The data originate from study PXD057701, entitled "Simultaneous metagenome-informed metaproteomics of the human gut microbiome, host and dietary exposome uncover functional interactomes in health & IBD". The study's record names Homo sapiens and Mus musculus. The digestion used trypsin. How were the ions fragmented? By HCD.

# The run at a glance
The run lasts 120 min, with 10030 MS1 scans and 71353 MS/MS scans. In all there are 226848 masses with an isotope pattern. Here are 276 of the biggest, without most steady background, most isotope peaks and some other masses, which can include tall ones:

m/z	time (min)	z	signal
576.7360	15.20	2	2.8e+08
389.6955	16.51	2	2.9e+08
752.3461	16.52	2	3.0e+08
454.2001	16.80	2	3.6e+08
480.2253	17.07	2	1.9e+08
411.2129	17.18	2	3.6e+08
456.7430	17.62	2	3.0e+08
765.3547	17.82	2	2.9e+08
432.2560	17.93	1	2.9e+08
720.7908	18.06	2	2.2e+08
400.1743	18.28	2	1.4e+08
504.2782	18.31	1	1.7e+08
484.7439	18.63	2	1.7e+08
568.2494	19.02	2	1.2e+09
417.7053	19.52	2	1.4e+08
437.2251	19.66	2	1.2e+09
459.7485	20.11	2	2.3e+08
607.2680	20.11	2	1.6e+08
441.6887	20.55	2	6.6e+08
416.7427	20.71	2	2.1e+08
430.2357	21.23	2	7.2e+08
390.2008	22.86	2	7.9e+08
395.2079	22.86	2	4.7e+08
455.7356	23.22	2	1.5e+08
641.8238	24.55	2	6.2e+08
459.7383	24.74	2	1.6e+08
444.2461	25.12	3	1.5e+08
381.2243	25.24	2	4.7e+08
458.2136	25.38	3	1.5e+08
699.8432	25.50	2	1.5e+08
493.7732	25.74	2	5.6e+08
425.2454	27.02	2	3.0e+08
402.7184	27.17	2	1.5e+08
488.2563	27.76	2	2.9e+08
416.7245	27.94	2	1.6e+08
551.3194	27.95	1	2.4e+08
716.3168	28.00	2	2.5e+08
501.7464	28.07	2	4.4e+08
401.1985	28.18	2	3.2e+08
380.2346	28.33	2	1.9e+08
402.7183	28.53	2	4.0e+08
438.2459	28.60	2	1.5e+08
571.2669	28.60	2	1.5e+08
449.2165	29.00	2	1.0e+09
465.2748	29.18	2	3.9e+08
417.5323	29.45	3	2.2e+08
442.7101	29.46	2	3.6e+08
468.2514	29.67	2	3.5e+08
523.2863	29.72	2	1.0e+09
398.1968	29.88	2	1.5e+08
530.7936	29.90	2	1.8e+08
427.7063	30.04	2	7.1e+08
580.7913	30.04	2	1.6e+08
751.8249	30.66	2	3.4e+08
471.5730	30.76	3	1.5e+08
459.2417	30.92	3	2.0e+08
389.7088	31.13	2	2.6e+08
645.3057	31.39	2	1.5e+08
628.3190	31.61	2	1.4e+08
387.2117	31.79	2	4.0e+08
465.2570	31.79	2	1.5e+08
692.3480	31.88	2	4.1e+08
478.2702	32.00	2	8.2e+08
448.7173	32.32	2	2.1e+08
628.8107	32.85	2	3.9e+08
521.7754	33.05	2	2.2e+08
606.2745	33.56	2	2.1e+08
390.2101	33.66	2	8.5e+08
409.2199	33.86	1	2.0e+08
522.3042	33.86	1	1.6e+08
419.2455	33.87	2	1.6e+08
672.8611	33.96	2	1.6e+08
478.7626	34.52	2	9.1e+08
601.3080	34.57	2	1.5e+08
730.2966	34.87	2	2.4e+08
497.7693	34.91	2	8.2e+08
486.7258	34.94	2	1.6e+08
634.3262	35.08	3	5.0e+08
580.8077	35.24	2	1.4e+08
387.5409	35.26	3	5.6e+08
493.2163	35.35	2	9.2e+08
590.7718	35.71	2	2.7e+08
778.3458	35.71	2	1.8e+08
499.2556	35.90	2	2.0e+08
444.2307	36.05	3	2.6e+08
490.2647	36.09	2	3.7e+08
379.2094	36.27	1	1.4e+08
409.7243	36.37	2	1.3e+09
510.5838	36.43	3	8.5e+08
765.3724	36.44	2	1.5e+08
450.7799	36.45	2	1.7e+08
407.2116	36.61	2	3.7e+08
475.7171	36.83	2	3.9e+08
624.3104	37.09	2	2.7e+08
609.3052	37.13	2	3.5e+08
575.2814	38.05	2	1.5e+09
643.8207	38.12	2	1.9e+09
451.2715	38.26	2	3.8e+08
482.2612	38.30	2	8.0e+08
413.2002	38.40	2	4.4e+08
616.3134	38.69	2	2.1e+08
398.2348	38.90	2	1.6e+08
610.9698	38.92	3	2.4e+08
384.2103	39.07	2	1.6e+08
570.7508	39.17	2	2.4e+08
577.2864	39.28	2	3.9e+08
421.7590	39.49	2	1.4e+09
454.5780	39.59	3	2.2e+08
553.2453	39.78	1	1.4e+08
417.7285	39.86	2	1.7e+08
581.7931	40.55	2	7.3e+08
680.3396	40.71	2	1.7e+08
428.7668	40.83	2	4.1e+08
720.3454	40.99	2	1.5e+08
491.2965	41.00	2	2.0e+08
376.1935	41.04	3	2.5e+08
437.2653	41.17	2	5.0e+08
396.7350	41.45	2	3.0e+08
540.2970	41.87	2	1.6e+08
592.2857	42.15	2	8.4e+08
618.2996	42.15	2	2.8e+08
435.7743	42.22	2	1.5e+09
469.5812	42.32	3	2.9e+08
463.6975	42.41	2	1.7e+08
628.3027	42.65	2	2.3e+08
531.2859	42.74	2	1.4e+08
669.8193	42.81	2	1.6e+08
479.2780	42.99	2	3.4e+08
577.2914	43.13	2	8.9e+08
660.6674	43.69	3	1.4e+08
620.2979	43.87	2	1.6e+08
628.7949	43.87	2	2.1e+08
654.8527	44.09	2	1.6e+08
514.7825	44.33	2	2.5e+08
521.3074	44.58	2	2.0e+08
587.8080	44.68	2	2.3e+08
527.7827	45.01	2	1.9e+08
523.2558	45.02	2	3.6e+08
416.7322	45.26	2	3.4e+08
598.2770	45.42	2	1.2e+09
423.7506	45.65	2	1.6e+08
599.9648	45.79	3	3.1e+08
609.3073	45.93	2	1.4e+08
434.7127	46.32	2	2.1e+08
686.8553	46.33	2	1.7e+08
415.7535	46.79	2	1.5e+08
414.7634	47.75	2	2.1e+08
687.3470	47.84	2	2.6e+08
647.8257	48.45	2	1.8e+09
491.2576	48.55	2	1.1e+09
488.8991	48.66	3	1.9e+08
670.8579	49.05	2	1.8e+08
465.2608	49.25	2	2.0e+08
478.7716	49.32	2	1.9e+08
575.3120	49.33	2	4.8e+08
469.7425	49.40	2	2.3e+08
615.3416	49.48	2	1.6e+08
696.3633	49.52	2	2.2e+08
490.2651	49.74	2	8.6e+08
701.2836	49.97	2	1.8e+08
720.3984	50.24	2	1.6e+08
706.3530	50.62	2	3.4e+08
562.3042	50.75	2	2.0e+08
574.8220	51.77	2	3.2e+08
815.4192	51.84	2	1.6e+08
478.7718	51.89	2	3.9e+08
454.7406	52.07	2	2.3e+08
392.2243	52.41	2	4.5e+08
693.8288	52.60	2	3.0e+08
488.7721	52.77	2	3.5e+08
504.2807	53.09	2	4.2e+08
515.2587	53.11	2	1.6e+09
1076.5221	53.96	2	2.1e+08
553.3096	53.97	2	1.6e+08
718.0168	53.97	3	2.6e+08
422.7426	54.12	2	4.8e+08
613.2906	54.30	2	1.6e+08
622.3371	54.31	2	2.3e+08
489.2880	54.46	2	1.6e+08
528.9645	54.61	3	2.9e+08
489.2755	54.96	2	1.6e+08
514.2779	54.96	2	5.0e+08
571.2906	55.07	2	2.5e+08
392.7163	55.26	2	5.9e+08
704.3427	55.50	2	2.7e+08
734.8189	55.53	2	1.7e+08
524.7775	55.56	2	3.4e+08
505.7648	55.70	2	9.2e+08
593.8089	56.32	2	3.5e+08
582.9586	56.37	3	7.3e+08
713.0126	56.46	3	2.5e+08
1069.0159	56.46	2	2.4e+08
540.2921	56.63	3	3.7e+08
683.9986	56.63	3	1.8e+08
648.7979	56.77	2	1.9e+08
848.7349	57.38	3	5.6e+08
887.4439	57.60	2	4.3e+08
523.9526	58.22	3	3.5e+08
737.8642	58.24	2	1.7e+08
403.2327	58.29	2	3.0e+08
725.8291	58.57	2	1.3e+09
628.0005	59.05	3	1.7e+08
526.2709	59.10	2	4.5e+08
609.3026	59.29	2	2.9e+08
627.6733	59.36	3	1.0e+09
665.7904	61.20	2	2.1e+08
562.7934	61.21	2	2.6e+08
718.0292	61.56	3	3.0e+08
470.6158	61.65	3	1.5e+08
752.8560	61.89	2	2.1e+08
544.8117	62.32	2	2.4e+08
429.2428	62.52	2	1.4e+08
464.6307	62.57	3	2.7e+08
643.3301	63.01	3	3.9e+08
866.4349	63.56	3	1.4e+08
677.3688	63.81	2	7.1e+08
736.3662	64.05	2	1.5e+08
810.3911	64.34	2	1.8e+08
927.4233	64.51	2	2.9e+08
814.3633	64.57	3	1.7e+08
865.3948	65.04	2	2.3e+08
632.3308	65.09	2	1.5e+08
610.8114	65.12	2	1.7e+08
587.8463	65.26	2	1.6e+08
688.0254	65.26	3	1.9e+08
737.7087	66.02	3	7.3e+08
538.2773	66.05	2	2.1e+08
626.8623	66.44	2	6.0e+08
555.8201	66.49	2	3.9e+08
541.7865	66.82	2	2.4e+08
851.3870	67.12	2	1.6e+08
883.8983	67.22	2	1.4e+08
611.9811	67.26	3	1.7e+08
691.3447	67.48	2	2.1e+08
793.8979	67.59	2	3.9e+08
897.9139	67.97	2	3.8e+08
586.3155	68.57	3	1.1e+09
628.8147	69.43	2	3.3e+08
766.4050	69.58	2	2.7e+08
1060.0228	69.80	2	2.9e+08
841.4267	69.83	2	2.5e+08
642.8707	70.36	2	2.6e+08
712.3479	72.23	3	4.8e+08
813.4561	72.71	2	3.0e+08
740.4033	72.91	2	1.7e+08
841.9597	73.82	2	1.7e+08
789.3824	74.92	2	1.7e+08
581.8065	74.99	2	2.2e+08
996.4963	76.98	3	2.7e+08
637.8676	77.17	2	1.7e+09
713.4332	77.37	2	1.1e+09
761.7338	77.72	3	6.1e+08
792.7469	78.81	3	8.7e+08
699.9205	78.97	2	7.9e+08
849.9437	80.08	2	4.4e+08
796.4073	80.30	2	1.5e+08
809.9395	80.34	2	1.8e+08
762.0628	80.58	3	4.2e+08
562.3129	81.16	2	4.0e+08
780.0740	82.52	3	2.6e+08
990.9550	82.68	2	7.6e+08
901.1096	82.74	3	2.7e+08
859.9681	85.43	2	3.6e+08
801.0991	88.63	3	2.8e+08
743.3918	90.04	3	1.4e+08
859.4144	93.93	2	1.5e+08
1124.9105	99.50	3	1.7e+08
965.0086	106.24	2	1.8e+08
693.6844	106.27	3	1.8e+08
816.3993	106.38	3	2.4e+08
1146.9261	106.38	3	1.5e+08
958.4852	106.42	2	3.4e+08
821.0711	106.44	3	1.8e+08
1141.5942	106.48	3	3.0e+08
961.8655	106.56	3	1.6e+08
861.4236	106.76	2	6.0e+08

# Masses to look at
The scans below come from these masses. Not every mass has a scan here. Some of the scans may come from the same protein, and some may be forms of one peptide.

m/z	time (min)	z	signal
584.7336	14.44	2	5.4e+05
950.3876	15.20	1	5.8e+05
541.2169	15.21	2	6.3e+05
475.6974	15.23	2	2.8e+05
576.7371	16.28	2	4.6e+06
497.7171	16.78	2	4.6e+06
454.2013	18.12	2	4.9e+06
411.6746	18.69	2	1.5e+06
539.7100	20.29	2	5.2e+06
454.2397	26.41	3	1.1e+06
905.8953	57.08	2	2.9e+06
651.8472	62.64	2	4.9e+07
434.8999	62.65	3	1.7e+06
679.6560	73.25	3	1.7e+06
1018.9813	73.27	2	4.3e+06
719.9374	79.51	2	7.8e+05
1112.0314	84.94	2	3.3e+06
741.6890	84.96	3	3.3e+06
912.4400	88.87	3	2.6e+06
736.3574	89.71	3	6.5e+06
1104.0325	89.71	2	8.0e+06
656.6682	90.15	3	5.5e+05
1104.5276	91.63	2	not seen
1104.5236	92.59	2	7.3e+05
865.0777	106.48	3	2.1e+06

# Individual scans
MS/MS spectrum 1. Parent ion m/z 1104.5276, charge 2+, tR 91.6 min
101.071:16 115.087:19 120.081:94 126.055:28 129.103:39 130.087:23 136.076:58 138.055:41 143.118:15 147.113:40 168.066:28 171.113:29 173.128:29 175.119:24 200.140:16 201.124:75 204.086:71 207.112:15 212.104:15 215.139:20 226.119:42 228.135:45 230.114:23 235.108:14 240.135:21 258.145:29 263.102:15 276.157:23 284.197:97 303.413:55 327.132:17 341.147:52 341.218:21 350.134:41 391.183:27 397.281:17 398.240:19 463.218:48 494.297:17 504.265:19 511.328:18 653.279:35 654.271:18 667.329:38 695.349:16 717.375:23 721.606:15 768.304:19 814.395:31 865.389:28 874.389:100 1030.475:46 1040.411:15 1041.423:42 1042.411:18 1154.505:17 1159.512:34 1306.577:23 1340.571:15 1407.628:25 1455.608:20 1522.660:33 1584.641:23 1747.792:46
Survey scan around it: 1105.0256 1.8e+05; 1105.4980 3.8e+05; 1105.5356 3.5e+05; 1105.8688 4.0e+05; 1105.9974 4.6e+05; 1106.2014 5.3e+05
Possible sequences: {"GLIINLEDGEIC(+57.02)LN(+0.98)SMQC(+57.02)K": 0.90, "GLIINLEDGEIC(+57.02)LNSMQ(+0.98)C(+57.02)K": 0.05}
Peak assignments, taking the likeliest candidate: {"imm Q": 101.07, "y1-H2O": 129.10, "y1-NH3": 130.09, "a2": 143.12, "y1": 147.11, "b2": 171.11, "b3": 284.20, "int(IIN)": 341.22, "b4": 397.28, "b5-NH3": 494.30, "b5": 511.33, "y5": 653.28, "y6": 768.30, "y8": 1041.42, "y9": 1154.51, "y11": 1340.57, "y12": 1455.61, "y13": 1584.64}

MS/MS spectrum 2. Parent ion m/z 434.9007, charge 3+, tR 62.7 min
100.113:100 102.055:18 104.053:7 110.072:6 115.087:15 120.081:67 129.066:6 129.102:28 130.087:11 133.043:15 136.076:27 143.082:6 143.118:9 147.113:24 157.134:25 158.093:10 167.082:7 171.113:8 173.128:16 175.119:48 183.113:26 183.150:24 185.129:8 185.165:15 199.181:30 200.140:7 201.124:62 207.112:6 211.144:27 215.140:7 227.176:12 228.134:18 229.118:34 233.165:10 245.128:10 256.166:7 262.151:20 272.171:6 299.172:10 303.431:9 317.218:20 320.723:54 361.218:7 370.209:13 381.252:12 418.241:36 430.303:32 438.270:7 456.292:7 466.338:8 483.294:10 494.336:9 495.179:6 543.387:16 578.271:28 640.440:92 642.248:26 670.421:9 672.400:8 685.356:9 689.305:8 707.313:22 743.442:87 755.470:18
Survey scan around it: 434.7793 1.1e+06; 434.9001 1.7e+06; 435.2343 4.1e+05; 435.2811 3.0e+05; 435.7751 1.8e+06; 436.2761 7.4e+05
Possible sequences: {"AALNLLEC(+57.02)GVSR": 0.99}
Peak assignments: {"imm E": 102.06, "a2": 115.09, "imm C(cam)": 133.04, "b2": 143.08, "y1-NH3": 158.09, "y1": 175.12, "y2-NH3": 245.13, "b3": 256.17, "y2": 262.15, "y3": 361.22, "b4": 370.21, "y4": 418.24, "b5": 483.29, "y5": 578.27, "y6-H2O": 689.31, "y6": 707.31}

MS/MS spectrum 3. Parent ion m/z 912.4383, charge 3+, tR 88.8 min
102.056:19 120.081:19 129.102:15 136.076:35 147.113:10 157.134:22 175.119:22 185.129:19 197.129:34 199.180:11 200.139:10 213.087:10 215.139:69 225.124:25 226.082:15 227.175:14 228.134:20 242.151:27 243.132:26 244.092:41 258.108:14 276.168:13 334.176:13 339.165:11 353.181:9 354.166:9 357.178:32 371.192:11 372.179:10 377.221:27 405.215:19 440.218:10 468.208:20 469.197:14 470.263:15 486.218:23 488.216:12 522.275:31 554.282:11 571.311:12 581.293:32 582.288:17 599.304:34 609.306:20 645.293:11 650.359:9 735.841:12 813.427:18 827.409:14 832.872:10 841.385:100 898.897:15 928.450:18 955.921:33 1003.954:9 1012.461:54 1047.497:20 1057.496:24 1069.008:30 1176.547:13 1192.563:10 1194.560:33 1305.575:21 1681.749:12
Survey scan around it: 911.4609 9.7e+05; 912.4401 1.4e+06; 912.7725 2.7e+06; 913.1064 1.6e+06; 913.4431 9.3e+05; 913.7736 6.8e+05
Possible sequences: {"EIENLILNDPDFQHEDYNFLTR": 0.99}
Peak assignments: {"a1": 102.06, "imm F": 120.08, "imm Y": 136.08, "y1": 175.12, "int(LI-CO)": 199.18, "int(NL-CO)": 200.14, "int(DP)": 213.09, "a2": 215.14, "b2-H2O": 225.12, "int(EN-H2O)": 226.08, "int(LI)": 227.18, "int(NL)": 228.13, "b2": 243.13, "int(EN)": 244.09, "y2": 276.17, "int(IEN-H2O)": 339.17, "b3-H2O": 354.17, "int(IEN)": 357.18, "b3": 372.18, "int(LNDP)": 440.22, "b4-H2O": 468.21, "b4-NH3": 469.20, "int(IENL)": 470.26, "b4": 486.22, "int(PDFQ)": 488.22, "a5": 571.31, "b5-H2O": 581.29, "b5": 599.30, "y5": 650.36, "y6": 813.43, "y13-NH3++": 832.87, "y13++": 841.39, "y14++": 898.90, "y7": 928.45, "y15++": 955.92, "y16-NH3++": 1003.95, "y16++": 1012.46, "y8": 1057.50, "y17++": 1069.01, "y9-H2O": 1176.55, "y9": 1194.56, "y10-NH3": 1305.58, "y13": 1681.75}

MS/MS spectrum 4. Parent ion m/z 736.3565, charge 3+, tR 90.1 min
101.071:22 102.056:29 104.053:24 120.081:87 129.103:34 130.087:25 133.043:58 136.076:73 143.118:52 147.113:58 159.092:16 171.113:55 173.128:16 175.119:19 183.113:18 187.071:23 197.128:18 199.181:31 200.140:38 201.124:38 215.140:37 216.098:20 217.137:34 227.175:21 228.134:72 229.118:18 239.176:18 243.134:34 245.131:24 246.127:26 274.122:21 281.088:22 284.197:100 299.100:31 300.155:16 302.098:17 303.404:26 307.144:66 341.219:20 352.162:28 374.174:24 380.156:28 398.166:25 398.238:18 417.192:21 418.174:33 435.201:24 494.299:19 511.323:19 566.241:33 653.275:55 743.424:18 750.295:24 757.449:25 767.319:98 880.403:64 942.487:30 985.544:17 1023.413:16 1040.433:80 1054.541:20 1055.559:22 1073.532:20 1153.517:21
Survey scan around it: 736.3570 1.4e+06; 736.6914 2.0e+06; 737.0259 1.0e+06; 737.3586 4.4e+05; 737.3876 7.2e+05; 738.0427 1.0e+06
Against scan 1, the neutral mass is about 0.99 Da lighter. The peaks in common include that scan's b2, b3, b5, y1 and y5. Moved by the same mass: that scan's y6 to 767.32, y8 to 1040.43, y9 to 1153.52.
Possible sequences: {"GLIINLEDGEIC(+57.02)LNSMQC(+57.02)K": 0.99}
Peak assignments: {"imm Q": 101.07, "imm E": 102.06, "imm M": 104.05, "y1-H2O": 129.10, "y1-NH3": 130.09, "imm C(cam)": 133.04, "a2": 143.12, "y1": 147.11, "b2": 171.11, "int(GE)": 187.07, "int(LI-CO)": 199.18, "int(IN-CO)": 200.14, "int(LE-CO)": 215.14, "int(LI)": 227.18, "int(IN)": 228.13, "int(LE)": 243.13, "int(IC(+57.02)-CO)": 246.13, "int(IC(+57.02))": 274.12, "b3": 284.20, "int(GEI)": 300.16, "int(EDG)": 302.10, "y2": 307.14, "int(IIN)": 341.22, "y3-H2O": 417.19, "y3-NH3": 418.17, "y3": 435.20, "b5-NH3": 494.30, "b5": 511.32, "y4": 566.24, "y5": 653.28, "y6-NH3": 750.30, "y6": 767.32, "y7": 880.40, "y8-NH3": 1023.41, "y8": 1040.43, "b10": 1054.54, "y9": 1153.52}

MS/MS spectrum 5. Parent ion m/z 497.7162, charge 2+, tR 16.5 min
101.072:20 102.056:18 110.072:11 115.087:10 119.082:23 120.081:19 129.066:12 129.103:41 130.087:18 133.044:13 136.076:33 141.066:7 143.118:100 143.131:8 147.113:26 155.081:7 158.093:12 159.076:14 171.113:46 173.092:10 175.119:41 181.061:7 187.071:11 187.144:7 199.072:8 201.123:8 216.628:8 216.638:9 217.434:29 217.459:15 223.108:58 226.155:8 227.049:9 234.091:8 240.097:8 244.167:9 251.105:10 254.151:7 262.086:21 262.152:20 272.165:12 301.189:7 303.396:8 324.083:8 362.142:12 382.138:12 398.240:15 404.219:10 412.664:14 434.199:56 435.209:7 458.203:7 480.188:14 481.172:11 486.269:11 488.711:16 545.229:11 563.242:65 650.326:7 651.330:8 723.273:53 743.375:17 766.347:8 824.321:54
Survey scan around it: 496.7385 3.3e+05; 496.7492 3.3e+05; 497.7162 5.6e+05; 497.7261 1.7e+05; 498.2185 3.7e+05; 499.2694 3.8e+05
Possible sequences: {"GLTC(+57.02)EGDRS": 0.99}
Peak assignments: {"imm E": 102.06, "imm C(cam)": 133.04, "a2": 143.12, "b2": 171.11, "a3": 244.17, "b3-H2O": 254.15, "y2": 262.15, "y6++": 362.14, "y7++": 412.66, "y4": 434.20, "int(EGDR)": 458.20, "parent-H2O++": 488.71, "y5-H2O": 545.23, "y5": 563.24, "y6": 723.27, "y7": 824.32}

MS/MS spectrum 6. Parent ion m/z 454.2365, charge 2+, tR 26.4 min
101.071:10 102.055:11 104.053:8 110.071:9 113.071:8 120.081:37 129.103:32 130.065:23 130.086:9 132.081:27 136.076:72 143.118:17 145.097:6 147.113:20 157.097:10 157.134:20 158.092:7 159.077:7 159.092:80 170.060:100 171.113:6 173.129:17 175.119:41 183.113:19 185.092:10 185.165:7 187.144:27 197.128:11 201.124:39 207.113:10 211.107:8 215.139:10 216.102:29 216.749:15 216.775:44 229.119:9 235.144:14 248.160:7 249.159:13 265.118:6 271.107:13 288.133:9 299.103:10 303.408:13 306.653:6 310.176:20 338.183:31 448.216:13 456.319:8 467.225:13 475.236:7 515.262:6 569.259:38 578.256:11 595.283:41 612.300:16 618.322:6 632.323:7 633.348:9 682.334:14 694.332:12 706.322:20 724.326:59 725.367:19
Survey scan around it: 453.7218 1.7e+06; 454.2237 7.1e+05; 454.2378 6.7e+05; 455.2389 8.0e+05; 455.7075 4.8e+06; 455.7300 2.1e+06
Possible sequences: no reliable match

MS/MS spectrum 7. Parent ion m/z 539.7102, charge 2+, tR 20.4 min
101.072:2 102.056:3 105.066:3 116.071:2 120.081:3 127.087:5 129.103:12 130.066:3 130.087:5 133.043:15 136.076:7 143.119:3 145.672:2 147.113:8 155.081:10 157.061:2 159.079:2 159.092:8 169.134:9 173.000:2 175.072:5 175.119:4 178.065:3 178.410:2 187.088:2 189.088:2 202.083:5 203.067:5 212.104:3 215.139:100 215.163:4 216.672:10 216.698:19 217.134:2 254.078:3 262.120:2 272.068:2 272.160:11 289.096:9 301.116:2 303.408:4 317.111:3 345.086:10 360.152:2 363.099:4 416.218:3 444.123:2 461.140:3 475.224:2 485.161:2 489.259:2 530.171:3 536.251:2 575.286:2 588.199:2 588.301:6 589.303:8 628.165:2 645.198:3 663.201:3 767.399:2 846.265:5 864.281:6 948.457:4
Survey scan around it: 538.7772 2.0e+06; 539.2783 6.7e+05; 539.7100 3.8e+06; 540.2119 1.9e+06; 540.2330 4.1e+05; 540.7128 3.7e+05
Possible sequences: {"DSC(+57.02)QGDSGGPV": 0.99}
Peak assignments: {"imm Q": 101.07, "int(GP-CO)": 127.09, "imm C(cam)": 133.04, "int(GP)": 155.08, "a2": 175.07, "int(SGG)": 202.08, "b2": 203.07, "int(GGP)": 212.10, "y2": 215.14, "y3": 272.16, "int(C(+57.02)Q)": 289.10, "int(QGD)": 301.12, "int(GDSG)": 317.11, "b3-H2O": 345.09, "b3": 363.10, "y5": 416.22, "b5-H2O": 530.17, "b6-H2O": 645.20, "b6": 663.20, "b9-H2O": 846.27, "b9": 864.28}

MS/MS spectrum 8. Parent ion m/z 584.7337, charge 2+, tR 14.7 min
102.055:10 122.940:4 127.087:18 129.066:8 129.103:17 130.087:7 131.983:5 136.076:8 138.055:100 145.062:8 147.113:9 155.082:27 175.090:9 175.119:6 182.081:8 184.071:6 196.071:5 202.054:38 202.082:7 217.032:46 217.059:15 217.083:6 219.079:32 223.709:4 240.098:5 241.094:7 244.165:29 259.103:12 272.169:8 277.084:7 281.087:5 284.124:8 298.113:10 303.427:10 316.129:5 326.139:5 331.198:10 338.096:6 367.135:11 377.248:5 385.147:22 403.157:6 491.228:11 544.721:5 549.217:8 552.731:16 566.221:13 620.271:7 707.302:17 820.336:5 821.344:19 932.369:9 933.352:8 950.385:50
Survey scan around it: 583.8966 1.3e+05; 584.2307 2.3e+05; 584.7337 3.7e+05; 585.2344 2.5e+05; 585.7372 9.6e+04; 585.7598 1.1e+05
Possible sequences: {"AM(+15.99)ENSEC(+57.02)SPK": 0.99}
Peak assignments: {"imm E": 102.06, "y1-H2O": 129.10, "y1-NH3": 130.09, "y1": 147.11, "b2-CH4SO": 155.08, "b2": 219.08, "y2": 244.17, "b3-CH4SO": 284.12, "y3": 331.20, "y4": 491.23, "y9++": 549.22, "parent-CH4SO++": 552.73, "y5": 620.27, "y6": 707.30, "y7": 821.34, "y8-H2O": 932.37, "y8-NH3": 933.35, "y8": 950.39}

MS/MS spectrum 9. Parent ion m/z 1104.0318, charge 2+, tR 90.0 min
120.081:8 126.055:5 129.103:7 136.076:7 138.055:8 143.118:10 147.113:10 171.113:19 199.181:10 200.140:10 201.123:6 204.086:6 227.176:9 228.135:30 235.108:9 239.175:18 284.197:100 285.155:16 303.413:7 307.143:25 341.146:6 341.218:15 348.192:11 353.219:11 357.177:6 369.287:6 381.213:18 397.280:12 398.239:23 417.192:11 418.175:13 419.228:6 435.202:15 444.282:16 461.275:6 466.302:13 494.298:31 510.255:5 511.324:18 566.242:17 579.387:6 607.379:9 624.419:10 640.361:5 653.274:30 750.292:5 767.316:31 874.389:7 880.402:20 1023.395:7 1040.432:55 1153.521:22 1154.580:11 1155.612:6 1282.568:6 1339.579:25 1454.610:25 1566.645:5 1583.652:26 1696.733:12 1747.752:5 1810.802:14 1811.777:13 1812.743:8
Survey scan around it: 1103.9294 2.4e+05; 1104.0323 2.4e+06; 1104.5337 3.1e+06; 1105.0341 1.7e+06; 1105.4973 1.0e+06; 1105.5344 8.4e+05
The same neutral mass as scan 4, at another charge and at about the same time. Shared peaks include scan 4's y2, y3, y4, y5, y6, y7, y8 and y9.
Possible sequences: {"GLIINLEDGEIC(+57.02)LNSMQC(+57.02)K": 0.99}
Peak assignments: {"y1-H2O": 129.10, "a2": 143.12, "y1": 147.11, "b2": 171.11, "int(LI-CO)": 199.18, "int(IN-CO)": 200.14, "int(LI)": 227.18, "int(IN)": 228.14, "b3": 284.20, "y2": 307.14, "int(IIN)": 341.22, "int(NLE)": 357.18, "a4": 369.29, "b4": 397.28, "y3-H2O": 417.19, "y3-NH3": 418.18, "y3": 435.20, "b5-NH3": 494.30, "b5": 511.32, "y4": 566.24, "b6-NH3": 607.38, "y5": 653.27, "y6-NH3": 750.29, "y6": 767.32, "y7": 880.40, "y8": 1040.43, "y9": 1153.52, "y10": 1282.57, "y11": 1339.58, "y12": 1454.61, "y13": 1583.65, "y14": 1696.73}

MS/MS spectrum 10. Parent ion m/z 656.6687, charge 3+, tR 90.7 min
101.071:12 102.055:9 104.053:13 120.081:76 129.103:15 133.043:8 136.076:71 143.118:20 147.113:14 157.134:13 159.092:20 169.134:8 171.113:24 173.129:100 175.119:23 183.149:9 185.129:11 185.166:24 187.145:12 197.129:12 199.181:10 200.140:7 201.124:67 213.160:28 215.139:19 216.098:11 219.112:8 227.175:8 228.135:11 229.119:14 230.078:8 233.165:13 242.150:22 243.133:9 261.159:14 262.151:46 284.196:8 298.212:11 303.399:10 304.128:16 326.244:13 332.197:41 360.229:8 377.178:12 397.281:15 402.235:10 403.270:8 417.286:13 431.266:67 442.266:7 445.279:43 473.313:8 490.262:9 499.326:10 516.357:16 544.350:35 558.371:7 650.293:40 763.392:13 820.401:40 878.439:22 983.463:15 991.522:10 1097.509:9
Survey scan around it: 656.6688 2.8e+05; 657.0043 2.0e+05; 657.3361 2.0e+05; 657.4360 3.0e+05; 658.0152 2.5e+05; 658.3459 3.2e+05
Possible sequences: {"SIIGAITNTNYGIC(+57.02)LDSR": 0.99}
Peak assignments: {"imm C(cam)": 133.04, "imm Y": 136.08, "a2": 173.13, "y1": 175.12, "b2": 201.12, "int(IGA)": 242.15, "y2": 262.15, "int(IIG)": 284.20, "y3": 377.18, "b5": 442.27, "y4": 490.26, "y5": 650.29, "y7": 820.40, "y8": 983.46, "y9": 1097.51}

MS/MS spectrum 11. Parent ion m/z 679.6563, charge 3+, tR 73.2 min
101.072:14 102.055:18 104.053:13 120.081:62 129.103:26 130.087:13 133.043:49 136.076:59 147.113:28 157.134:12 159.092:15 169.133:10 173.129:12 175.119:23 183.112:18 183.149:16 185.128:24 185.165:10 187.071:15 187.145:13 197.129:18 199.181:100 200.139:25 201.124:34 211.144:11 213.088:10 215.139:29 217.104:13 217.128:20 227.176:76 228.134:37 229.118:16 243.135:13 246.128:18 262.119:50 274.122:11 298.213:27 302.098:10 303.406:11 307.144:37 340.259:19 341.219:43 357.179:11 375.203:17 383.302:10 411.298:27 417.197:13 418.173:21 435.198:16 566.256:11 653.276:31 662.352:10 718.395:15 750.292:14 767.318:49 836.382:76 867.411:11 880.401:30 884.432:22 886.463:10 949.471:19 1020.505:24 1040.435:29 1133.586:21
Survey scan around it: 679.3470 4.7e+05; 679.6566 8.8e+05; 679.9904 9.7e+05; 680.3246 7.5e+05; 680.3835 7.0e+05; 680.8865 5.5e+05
Relative to scan 4, this peptide measures about 170.10 Da lighter. Shared peaks include that scan's y1, y2, y3, y5, y6, y7 and y8. Shifted by that mass: scan 4's b5 to 341.22 (b3 here), b10 to 884.43 (b8 here).
Possible sequences: {"IINLEDGEIC(+57.02)LNSMQC(+57.02)K": 0.99}
Peak assignments: {"imm Q": 101.07, "imm E": 102.06, "imm M": 104.05, "y1-H2O": 129.10, "y1-NH3": 130.09, "imm C(cam)": 133.04, "y1": 147.11, "a2": 199.18, "b2": 227.18, "int(EDG)": 302.10, "y2": 307.14, "b3": 341.22, "int(NLE)": 357.18, "y3-NH3": 418.17, "y3": 435.20, "y5": 653.28, "y6-NH3": 750.29, "y6": 767.32, "b8-NH3": 867.41, "y7": 880.40, "b8": 884.43, "y8": 1040.44}

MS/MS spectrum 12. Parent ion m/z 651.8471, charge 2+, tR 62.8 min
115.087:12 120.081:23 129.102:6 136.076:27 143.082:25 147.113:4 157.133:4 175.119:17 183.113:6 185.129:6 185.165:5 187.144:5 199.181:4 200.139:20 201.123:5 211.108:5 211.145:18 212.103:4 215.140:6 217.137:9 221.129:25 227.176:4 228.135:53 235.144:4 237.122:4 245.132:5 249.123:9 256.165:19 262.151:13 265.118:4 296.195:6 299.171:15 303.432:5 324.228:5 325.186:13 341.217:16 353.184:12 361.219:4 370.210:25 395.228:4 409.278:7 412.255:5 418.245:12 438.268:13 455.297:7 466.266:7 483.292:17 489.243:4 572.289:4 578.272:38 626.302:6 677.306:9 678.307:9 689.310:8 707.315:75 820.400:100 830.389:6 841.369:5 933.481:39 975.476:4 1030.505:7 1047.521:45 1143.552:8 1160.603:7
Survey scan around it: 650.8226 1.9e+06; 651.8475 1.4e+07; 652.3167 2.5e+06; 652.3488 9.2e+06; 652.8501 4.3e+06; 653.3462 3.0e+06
Same neutral mass as scan 2, in a different charge state and at about the same time. Recurring here: that scan's b4, b5, y1, y2, y3, y4, y5 and y6.
Possible sequences: {"AALNLLEC(+57.02)GVSR": 0.99}
Peak assignments: {"a2": 115.09, "b2": 143.08, "int(AL-CO)": 157.13, "y1": 175.12, "int(AL)": 185.13, "int(LL-CO)": 199.18, "int(LN-CO)": 200.14, "int(LL)": 227.18, "int(LN)": 228.14, "b3": 256.17, "y2": 262.15, "int(ALN)": 299.17, "int(LNL)": 341.22, "b4-NH3": 353.18, "y3": 361.22, "b4": 370.21, "int(ALNL)": 412.26, "y4": 418.25, "a5": 455.30, "b5-NH3": 466.27, "b5": 483.29, "y10-NH3++": 572.29, "y5": 578.27, "y6-H2O": 689.31, "y6": 707.32, "y7": 820.40, "y8": 933.48, "y9-NH3": 1030.51, "y9": 1047.52, "y10": 1160.60}

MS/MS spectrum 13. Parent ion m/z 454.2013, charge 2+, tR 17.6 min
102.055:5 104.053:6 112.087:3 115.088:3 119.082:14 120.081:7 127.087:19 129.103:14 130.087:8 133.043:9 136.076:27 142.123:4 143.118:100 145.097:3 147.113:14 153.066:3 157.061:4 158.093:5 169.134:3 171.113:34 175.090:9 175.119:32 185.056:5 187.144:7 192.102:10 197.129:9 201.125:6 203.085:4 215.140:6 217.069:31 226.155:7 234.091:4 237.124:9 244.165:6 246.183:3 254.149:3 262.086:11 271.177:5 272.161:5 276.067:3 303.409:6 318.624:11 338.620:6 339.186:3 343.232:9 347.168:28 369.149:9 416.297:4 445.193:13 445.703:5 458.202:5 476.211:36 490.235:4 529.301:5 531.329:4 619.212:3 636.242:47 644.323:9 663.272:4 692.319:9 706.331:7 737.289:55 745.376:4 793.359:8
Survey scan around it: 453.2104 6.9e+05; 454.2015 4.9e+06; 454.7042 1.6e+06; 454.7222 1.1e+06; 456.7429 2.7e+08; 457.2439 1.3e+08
Against scan 5, the neutral mass is about 87.03 Da lighter. Shared peaks include that scan's b2. Shifted by that mass, divided by the ion's charge: scan 5's y2 to 175.12 (y1 here), y4 to 347.17 (y3 here), y5 to 476.21 (y4 here), y6 to 636.24 (y5 here), y6++ to 318.62 (y5++ here).
Possible sequences: {"GLTC(+57.02)EGDR": 0.99}
Peak assignments: {"imm E": 102.06, "imm R-NH3": 112.09, "imm C(cam)": 133.04, "a2": 143.12, "y1-NH3": 158.09, "b2": 171.11, "y1": 175.12, "int(LT-CO)": 187.14, "int(LT-H2O)": 197.13, "int(LT)": 215.14, "int(TC(+57.02)-CO)": 234.09, "a3": 244.17, "b3-H2O": 254.15, "int(TC(+57.02))": 262.09, "b3": 272.16, "y5++": 318.62, "y3": 347.17, "y6++": 369.15, "parent-H2O++": 445.19, "y4-H2O": 458.20, "y4": 476.21, "y5-NH3": 619.21, "y5": 636.24, "y6": 737.29}

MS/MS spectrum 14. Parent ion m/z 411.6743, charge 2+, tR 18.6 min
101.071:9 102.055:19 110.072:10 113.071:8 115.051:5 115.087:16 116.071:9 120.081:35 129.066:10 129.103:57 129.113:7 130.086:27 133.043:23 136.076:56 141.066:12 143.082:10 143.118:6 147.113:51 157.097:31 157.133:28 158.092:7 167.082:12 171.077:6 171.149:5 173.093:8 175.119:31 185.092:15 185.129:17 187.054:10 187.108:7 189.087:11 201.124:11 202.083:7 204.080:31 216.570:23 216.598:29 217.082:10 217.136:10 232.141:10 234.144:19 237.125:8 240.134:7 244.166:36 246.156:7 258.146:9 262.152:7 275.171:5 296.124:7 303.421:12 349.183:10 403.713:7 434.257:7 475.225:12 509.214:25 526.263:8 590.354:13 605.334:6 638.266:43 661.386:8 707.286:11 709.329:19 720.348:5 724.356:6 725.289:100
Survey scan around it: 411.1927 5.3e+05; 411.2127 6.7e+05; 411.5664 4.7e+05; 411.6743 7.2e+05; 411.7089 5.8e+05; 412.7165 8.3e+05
Possible sequences: {"PSEC(+57.02)SSR": 0.99}
Peak assignments: {"imm E": 102.06, "imm R": 129.11, "imm C(cam)": 133.04, "a2": 157.10, "y1-NH3": 158.09, "b2-H2O": 167.08, "y1": 175.12, "b2": 185.09, "y2": 262.15, "b3-H2O": 296.12, "y3": 349.18, "y4": 509.21, "y6-H2O": 707.29, "y6": 725.29}

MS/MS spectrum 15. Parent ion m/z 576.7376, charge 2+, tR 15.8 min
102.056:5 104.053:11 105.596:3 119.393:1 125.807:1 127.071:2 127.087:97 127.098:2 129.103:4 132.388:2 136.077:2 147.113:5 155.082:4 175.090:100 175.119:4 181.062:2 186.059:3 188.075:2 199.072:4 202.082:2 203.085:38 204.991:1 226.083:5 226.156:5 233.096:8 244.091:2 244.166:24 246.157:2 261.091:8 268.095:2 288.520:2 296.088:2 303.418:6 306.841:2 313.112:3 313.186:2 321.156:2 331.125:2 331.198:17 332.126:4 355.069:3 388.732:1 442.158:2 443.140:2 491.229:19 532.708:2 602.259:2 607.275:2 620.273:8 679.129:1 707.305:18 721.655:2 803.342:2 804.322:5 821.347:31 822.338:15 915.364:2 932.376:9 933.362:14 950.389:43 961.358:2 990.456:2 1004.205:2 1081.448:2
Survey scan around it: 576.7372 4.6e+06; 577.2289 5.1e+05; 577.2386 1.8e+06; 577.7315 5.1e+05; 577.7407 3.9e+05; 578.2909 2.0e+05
Compared with scan 8, the neutral mass is about 15.99 Da lighter. Recurring here: that scan's y1, y2, y3, y4, y5, y6, y7 and y8. Moved by the same mass: scan 8's b2 to 203.09.
Possible sequences: {"AMENSEC(+57.02)SPK": 0.99}
Peak assignments: {"imm E": 102.06, "imm M": 104.05, "y1-H2O": 129.10, "y1": 147.11, "a2": 175.09, "int(NS)": 202.08, "b2": 203.09, "int(EN-H2O)": 226.08, "y2-H2O": 226.16, "int(ME-CO)": 233.10, "int(EN)": 244.09, "y2": 244.17, "int(ME)": 261.09, "int(ENS-H2O)": 313.11, "y3-H2O": 313.19, "int(ENS)": 331.13, "y3": 331.20, "b3": 332.13, "y4": 491.23, "y9-NH3++": 532.71, "y5-H2O": 602.26, "y5": 620.27, "y6": 707.31, "y7-H2O": 803.34, "y7-NH3": 804.32, "y7": 821.35, "y8-H2O": 932.38, "y8-NH3": 933.36, "y8": 950.39}

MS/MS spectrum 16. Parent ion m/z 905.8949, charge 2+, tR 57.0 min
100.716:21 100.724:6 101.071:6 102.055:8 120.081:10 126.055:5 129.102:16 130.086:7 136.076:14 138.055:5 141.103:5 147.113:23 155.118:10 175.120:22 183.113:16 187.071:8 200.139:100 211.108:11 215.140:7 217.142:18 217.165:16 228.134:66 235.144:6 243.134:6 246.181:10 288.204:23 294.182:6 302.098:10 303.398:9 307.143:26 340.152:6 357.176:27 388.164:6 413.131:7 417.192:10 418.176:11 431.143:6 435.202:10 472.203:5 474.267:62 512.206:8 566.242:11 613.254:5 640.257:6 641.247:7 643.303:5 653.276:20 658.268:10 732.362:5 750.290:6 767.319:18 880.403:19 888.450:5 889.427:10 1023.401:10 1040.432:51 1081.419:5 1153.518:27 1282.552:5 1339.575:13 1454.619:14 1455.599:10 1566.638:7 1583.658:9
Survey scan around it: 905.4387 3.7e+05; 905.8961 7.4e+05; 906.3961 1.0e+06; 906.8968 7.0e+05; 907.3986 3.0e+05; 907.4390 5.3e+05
Compared with scan 11, the neutral mass is about 226.17 Da lighter. The peaks in common include scan 11's y1, y2, y3, y5, y6, y7 and y8. Shifted by that mass: that scan's b8 to 658.27 (b6 here).
Possible sequences: {"NLEDGEIC(+57.02)LNSMQC(+57.02)K": 0.99}
Peak assignments: {"imm Q": 101.07, "imm E": 102.06, "y1-H2O": 129.10, "y1-NH3": 130.09, "y1": 147.11, "int(GE)": 187.07, "a2": 200.14, "b2-NH3": 211.11, "int(LE-CO)": 215.14, "b2": 228.13, "int(LE)": 243.13, "int(EDG)": 302.10, "y2": 307.14, "b3-NH3": 340.15, "b3": 357.18, "int(C(+57.02)LN)": 388.16, "y3-H2O": 417.19, "y3-NH3": 418.18, "int(EDGE)": 431.14, "y3": 435.20, "b4": 472.20, "y4": 566.24, "b6-H2O": 640.26, "b6-NH3": 641.25, "y5": 653.28, "b6": 658.27, "y6-NH3": 750.29, "y6": 767.32, "y7": 880.40, "y8-NH3": 1023.40, "y8": 1040.43, "y9": 1153.52, "y10": 1282.55, "y11": 1339.58, "y12": 1454.62, "y13-NH3": 1566.64, "y13": 1583.66}

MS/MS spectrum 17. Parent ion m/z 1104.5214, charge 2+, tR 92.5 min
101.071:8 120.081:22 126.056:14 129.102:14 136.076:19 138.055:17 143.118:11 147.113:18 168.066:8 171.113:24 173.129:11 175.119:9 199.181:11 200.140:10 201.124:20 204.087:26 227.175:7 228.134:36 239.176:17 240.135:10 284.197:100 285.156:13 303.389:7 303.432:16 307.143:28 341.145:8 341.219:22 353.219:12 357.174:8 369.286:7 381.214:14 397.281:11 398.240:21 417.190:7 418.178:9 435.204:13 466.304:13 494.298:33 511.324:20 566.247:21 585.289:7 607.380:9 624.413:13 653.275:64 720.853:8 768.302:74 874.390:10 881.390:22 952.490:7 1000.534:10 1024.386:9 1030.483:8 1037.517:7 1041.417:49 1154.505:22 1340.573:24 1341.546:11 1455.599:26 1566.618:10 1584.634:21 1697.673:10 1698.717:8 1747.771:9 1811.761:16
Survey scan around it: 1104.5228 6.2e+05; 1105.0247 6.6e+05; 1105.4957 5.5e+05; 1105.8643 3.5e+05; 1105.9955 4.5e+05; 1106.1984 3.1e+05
The same precursor as scan 1. Shared peaks include scan 1's y1, y5, y6, y8, y9, y11, y12 and y13.
Possible sequences: {"GLIINLEDGEIC(+57.02)LN(+0.98)SMQC(+57.02)K": 0.99}
Peak assignments: {"imm Q": 101.07, "y1-H2O": 129.10, "a2": 143.12, "y1": 147.11, "b2": 171.11, "int(LI-CO)": 199.18, "int(IN-CO)": 200.14, "int(LI)": 227.18, "int(IN)": 228.13, "b3": 284.20, "y2": 307.14, "int(IIN)": 341.22, "a4": 369.29, "b4": 397.28, "y3-H2O": 417.19, "y3-NH3": 418.18, "y3": 435.20, "b5-NH3": 494.30, "b5": 511.32, "y4": 566.25, "b6-NH3": 607.38, "b6": 624.41, "y5": 653.28, "y6": 768.30, "y7": 881.39, "y8-NH3": 1024.39, "b10-NH3": 1037.52, "y8": 1041.42, "y9": 1154.51, "y11": 1340.57, "y12": 1455.60, "y13-H2O": 1566.62, "y13": 1584.63, "y15": 1811.76}

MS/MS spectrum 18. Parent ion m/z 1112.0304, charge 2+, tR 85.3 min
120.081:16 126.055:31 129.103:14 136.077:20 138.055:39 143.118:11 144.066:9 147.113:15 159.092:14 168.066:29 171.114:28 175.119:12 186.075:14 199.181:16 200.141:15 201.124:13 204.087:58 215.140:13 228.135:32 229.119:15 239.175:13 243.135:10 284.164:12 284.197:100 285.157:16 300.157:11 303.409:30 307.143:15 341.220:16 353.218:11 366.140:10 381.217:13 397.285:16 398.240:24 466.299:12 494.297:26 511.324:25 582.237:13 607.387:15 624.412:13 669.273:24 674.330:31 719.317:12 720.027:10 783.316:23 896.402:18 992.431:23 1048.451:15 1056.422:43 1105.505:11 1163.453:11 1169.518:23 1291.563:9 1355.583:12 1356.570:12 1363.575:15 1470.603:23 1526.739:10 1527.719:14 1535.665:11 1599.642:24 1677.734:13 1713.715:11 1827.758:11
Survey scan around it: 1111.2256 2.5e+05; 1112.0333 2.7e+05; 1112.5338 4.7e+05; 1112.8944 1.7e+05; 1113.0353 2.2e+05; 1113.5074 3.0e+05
Compared with scan 9, this peptide measures about 16.00 Da heavier. Shared peaks include that scan's b2, b3, b4, b5, y1 and y2. Moved by the same mass: that scan's y4 to 582.24, y5 to 669.27, y6 to 783.32, y7 to 896.40, y8 to 1056.42.
Possible sequences: {"GLIINLEDGEIC(+57.02)LNSM(+15.99)QC(+57.02)K": 0.99}
Peak assignments: {"y1-H2O": 129.10, "a2": 143.12, "y1": 147.11, "b2": 171.11, "b3": 284.20, "int(GEI)": 300.16, "y2": 307.14, "int(IIN)": 341.22, "b4": 397.29, "b5-NH3": 494.30, "b5": 511.32, "y4": 582.24, "b6-NH3": 607.39, "b6": 624.41, "y5": 669.27, "y6-CH4SO": 719.32, "y6": 783.32, "y7": 896.40, "y8-CH4SO": 992.43, "y8": 1056.42, "y9": 1169.52, "y11": 1355.58, "y12": 1470.60, "y13": 1599.64}

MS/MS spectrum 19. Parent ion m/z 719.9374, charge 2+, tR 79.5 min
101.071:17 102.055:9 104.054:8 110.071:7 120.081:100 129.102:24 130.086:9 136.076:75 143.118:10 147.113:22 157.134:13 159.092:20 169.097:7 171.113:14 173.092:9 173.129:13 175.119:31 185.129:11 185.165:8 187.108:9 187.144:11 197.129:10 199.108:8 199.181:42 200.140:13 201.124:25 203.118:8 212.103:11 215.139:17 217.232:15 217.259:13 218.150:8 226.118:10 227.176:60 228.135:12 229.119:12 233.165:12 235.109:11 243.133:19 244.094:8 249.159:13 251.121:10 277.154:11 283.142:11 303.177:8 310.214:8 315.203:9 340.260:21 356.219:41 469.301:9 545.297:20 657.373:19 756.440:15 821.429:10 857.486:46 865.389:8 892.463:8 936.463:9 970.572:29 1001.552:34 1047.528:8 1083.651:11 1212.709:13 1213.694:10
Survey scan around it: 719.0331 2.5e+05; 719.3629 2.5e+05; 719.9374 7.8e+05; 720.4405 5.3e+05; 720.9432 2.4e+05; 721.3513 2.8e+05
Possible sequences: {"ILELLTVTRPNAV": 0.99}
Peak assignments: {"imm E": 102.06, "y2-H2O": 171.11, "a2": 199.18, "b2": 227.18, "int(PNA)": 283.14, "b3": 356.22, "b4": 469.30, "y6": 657.37, "y7": 756.44, "y8": 857.49, "y9": 970.57, "y10": 1083.65, "y11": 1212.71}

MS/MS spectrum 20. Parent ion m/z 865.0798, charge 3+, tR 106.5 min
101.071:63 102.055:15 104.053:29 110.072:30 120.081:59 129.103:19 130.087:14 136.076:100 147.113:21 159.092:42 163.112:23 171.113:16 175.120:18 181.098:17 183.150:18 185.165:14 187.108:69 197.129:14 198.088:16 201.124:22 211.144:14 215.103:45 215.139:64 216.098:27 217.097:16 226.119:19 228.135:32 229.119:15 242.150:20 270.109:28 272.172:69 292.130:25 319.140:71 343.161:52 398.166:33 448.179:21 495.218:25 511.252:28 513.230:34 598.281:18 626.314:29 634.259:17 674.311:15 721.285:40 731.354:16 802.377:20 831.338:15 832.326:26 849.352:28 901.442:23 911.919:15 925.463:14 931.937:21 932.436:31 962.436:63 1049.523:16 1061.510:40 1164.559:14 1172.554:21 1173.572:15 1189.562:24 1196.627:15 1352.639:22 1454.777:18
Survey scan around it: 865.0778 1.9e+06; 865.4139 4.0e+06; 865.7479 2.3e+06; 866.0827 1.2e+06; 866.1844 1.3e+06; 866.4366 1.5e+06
Possible sequences: {"DVQSTLSPGDQLYQVIQSWEHY": 0.99}
Peak assignments: {"imm Q": 101.07, "imm E": 102.06, "imm H": 110.07, "imm Y": 136.08, "imm W": 159.09, "a2": 187.11, "int(TL-H2O)": 197.13, "int(QS-H2O)": 198.09, "int(LS)": 201.12, "b2": 215.10, "int(TL)": 215.14, "int(QS)": 216.10, "int(VQ)": 228.14, "int(QL)": 242.15, "int(PGD)": 270.11, "int(YQ)": 292.13, "y2": 319.14, "b3": 343.16, "int(PGDQ)": 398.17, "y3": 448.18, "int(PGDQL)": 511.25, "b5-H2O": 513.23, "b6-H2O": 626.31, "y4": 634.26, "int(PGDQLY)": 674.31, "y5": 721.29, "b7": 731.35, "y6-H2O": 831.34, "y6-NH3": 832.33, "y6": 849.35, "y15++": 931.94, "y15++ isotope": 932.44, "y7": 962.44, "y8": 1061.51, "y9-NH3": 1172.55, "y9": 1189.56, "y10": 1352.64}

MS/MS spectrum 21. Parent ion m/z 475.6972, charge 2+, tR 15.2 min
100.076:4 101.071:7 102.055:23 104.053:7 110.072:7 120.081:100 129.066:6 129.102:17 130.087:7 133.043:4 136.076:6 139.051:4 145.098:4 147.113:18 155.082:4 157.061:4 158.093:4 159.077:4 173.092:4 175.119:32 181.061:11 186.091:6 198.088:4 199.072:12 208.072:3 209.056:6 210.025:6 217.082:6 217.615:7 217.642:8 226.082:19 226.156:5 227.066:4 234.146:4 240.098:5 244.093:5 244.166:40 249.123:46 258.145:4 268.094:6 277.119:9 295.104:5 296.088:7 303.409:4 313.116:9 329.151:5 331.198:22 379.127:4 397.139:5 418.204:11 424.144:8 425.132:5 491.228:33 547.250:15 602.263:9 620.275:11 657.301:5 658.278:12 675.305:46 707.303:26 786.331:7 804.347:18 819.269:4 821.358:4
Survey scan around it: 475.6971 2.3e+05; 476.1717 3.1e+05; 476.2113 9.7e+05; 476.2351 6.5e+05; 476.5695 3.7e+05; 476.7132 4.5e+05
Against scan 15, this peptide measures about 202.08 Da lighter. The peaks in common include that scan's y1, y2, y3, y4, y5 and y6.
Possible sequences: {"ENSEC(+57.02)SPK": 0.99}
Peak assignments: {"a1": 102.06, "y1-H2O": 129.10, "y1-NH3": 130.09, "imm C(cam)": 133.04, "y1": 147.11, "b2-H2O": 226.08, "y2-H2O": 226.16, "b2-NH3": 227.07, "b2": 244.09, "y2": 244.17, "b3-H2O": 313.12, "y3": 331.20, "y4": 491.23, "y5-H2O": 602.26, "y5": 620.28, "y6": 707.30}

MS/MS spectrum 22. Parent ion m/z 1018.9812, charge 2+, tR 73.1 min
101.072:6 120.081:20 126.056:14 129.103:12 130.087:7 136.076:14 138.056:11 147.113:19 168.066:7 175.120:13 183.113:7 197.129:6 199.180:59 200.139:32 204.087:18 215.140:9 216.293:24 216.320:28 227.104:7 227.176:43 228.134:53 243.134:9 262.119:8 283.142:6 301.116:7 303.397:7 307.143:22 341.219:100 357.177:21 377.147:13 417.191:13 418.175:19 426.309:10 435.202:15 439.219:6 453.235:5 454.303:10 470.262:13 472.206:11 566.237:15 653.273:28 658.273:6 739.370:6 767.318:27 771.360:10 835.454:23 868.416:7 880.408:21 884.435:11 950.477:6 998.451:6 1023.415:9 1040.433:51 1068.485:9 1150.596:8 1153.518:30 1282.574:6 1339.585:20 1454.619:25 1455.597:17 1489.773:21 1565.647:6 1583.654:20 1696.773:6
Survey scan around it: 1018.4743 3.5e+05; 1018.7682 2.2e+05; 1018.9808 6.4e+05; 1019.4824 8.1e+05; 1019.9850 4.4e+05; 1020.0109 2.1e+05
The same neutral mass as scan 11, in a different charge state and at about the same time. Recurring here: that scan's b8, y1, y2, y3, y5, y6, y7 and y8.
Possible sequences: {"IINLEDGEIC(+57.02)LNSMQC(+57.02)K": 0.99}
Peak assignments: {"imm Q": 101.07, "y1-H2O": 129.10, "y1-NH3": 130.09, "y1": 147.11, "a2": 199.18, "int(IN-CO)": 200.14, "int(LE-CO)": 215.14, "b2": 227.18, "int(IN)": 228.13, "int(LE)": 243.13, "y2": 307.14, "b3": 341.22, "int(NLE)": 357.18, "y3-H2O": 417.19, "y3-NH3": 418.18, "a4": 426.31, "y3": 435.20, "b4": 454.30, "int(INLE)": 470.26, "int(NLED)": 472.21, "y4": 566.24, "y5": 653.27, "y6": 767.32, "y7": 880.41, "b8": 884.44, "y8-NH3": 1023.42, "y8": 1040.43, "y9": 1153.52, "y11": 1339.59, "y12": 1454.62, "y13-H2O": 1565.65, "y13": 1583.65}

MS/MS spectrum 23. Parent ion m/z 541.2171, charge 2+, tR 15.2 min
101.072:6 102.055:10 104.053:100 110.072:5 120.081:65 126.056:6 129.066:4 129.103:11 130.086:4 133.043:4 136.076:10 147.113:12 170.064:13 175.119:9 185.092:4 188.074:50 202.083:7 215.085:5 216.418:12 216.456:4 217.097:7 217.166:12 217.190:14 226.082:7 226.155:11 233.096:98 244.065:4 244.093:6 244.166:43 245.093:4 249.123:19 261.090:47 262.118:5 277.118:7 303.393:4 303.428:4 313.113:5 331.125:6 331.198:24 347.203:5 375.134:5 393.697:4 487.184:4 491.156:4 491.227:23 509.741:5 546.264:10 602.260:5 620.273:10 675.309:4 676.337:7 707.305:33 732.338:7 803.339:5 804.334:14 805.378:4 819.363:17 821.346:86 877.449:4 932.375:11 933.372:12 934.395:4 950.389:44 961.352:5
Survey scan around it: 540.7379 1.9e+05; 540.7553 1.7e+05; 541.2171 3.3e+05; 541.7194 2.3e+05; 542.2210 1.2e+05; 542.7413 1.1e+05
Against scan 15, the neutral mass is about 71.04 Da lighter. The peaks in common include scan 15's y1, y2, y3, y4, y5, y6, y7 and y8. Moved by the same mass: scan 15's b3 to 261.09 (b2 here).
Possible sequences: {"MENSEC(+57.02)SPK": 0.99}
Peak assignments: {"imm E": 102.06, "imm M": 104.05, "y1-H2O": 129.10, "y1-NH3": 130.09, "imm C(cam)": 133.04, "y1": 147.11, "int(SP)": 185.09, "int(NS)": 202.08, "int(EN-H2O)": 226.08, "y2-H2O": 226.16, "a2": 233.10, "int(EN)": 244.09, "y2": 244.17, "b2": 261.09, "int(ENS-H2O)": 313.11, "int(ENS)": 331.13, "y3": 331.20, "b3": 375.13, "int(NSEC(+57.02))": 491.16, "y4": 491.23, "y5-H2O": 602.26, "y5": 620.27, "y6": 707.31, "y7-H2O": 803.34, "y7": 821.35, "y8-H2O": 932.38, "y8-NH3": 933.37, "y8": 950.39}

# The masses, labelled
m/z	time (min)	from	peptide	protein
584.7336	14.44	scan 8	AM(+15.99)ENSEC(+57.02)SPK	Clps
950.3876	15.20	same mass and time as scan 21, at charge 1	ENSEC(+57.02)SPK	Clps
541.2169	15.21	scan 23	MENSEC(+57.02)SPK	Clps
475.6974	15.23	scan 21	ENSEC(+57.02)SPK	Clps
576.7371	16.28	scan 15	AMENSEC(+57.02)SPK	Clps
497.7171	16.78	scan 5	GLTC(+57.02)EGDRS	Clps
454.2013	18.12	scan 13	GLTC(+57.02)EGDR	Clps
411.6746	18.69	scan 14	PSEC(+57.02)SSR	Pglyrp1
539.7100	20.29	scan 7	DSC(+57.02)QGDSGGPV	Trypsin (P00761) of Sus scrofa (or a close relative), a contaminant
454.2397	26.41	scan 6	unknown	-
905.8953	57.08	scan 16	NLEDGEIC(+57.02)LNSMQC(+57.02)K	Clps
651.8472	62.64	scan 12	AALNLLEC(+57.02)GVSR	Pglyrp1
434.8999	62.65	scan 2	AALNLLEC(+57.02)GVSR	Pglyrp1
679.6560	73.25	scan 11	IINLEDGEIC(+57.02)LNSMQC(+57.02)K	Clps
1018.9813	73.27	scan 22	IINLEDGEIC(+57.02)LNSMQC(+57.02)K	Clps
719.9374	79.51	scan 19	ILELLTVTRPNAV	Acox1
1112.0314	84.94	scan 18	GLIINLEDGEIC(+57.02)LNSM(+15.99)QC(+57.02)K	Clps
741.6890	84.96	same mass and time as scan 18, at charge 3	GLIINLEDGEIC(+57.02)LNSM(+15.99)QC(+57.02)K	Clps
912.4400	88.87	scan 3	EIENLILNDPDFQHEDYNFLTR	Acox1
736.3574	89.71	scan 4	GLIINLEDGEIC(+57.02)LNSMQC(+57.02)K	Clps
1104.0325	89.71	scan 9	GLIINLEDGEIC(+57.02)LNSMQC(+57.02)K	Clps
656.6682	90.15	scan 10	SIIGAITNTNYGIC(+57.02)LDSR	Clps
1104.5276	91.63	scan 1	GLIINLEDGEIC(+57.02)LN(+0.98)SMQC(+57.02)K (site uncertain)	Clps
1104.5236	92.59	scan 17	GLIINLEDGEIC(+57.02)LN(+0.98)SMQC(+57.02)K	Clps
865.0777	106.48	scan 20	DVQSTLSPGDQLYQVIQSWEHY	Pglyrp1

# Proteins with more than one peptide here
- Scans 1, 4, 5, 8, 9, 10, 11, 13, 15, 16, 17, 18, 21, 22 and 23: 9 peptides of Colipase (Clps, Q9CQC2, Mus musculus). These scans cover residues 24-42, 61-70 and 84-109 of its 113 residues.
- Scans 2, 12, 14 and 20: 3 peptides of Peptidoglycan recognition protein 1 (Pglyrp1, O88593, Mus musculus). These scans cover residues 30-36, 134-145 and 159-180 of its 182 residues.
- Scans 3 and 19: 2 peptides of Peroxisomal acyl-coenzyme A oxidase 1 (Acox1, Q9R0H0, Mus musculus). These scans cover residues 35-56 and 592-604 of its 661 residues.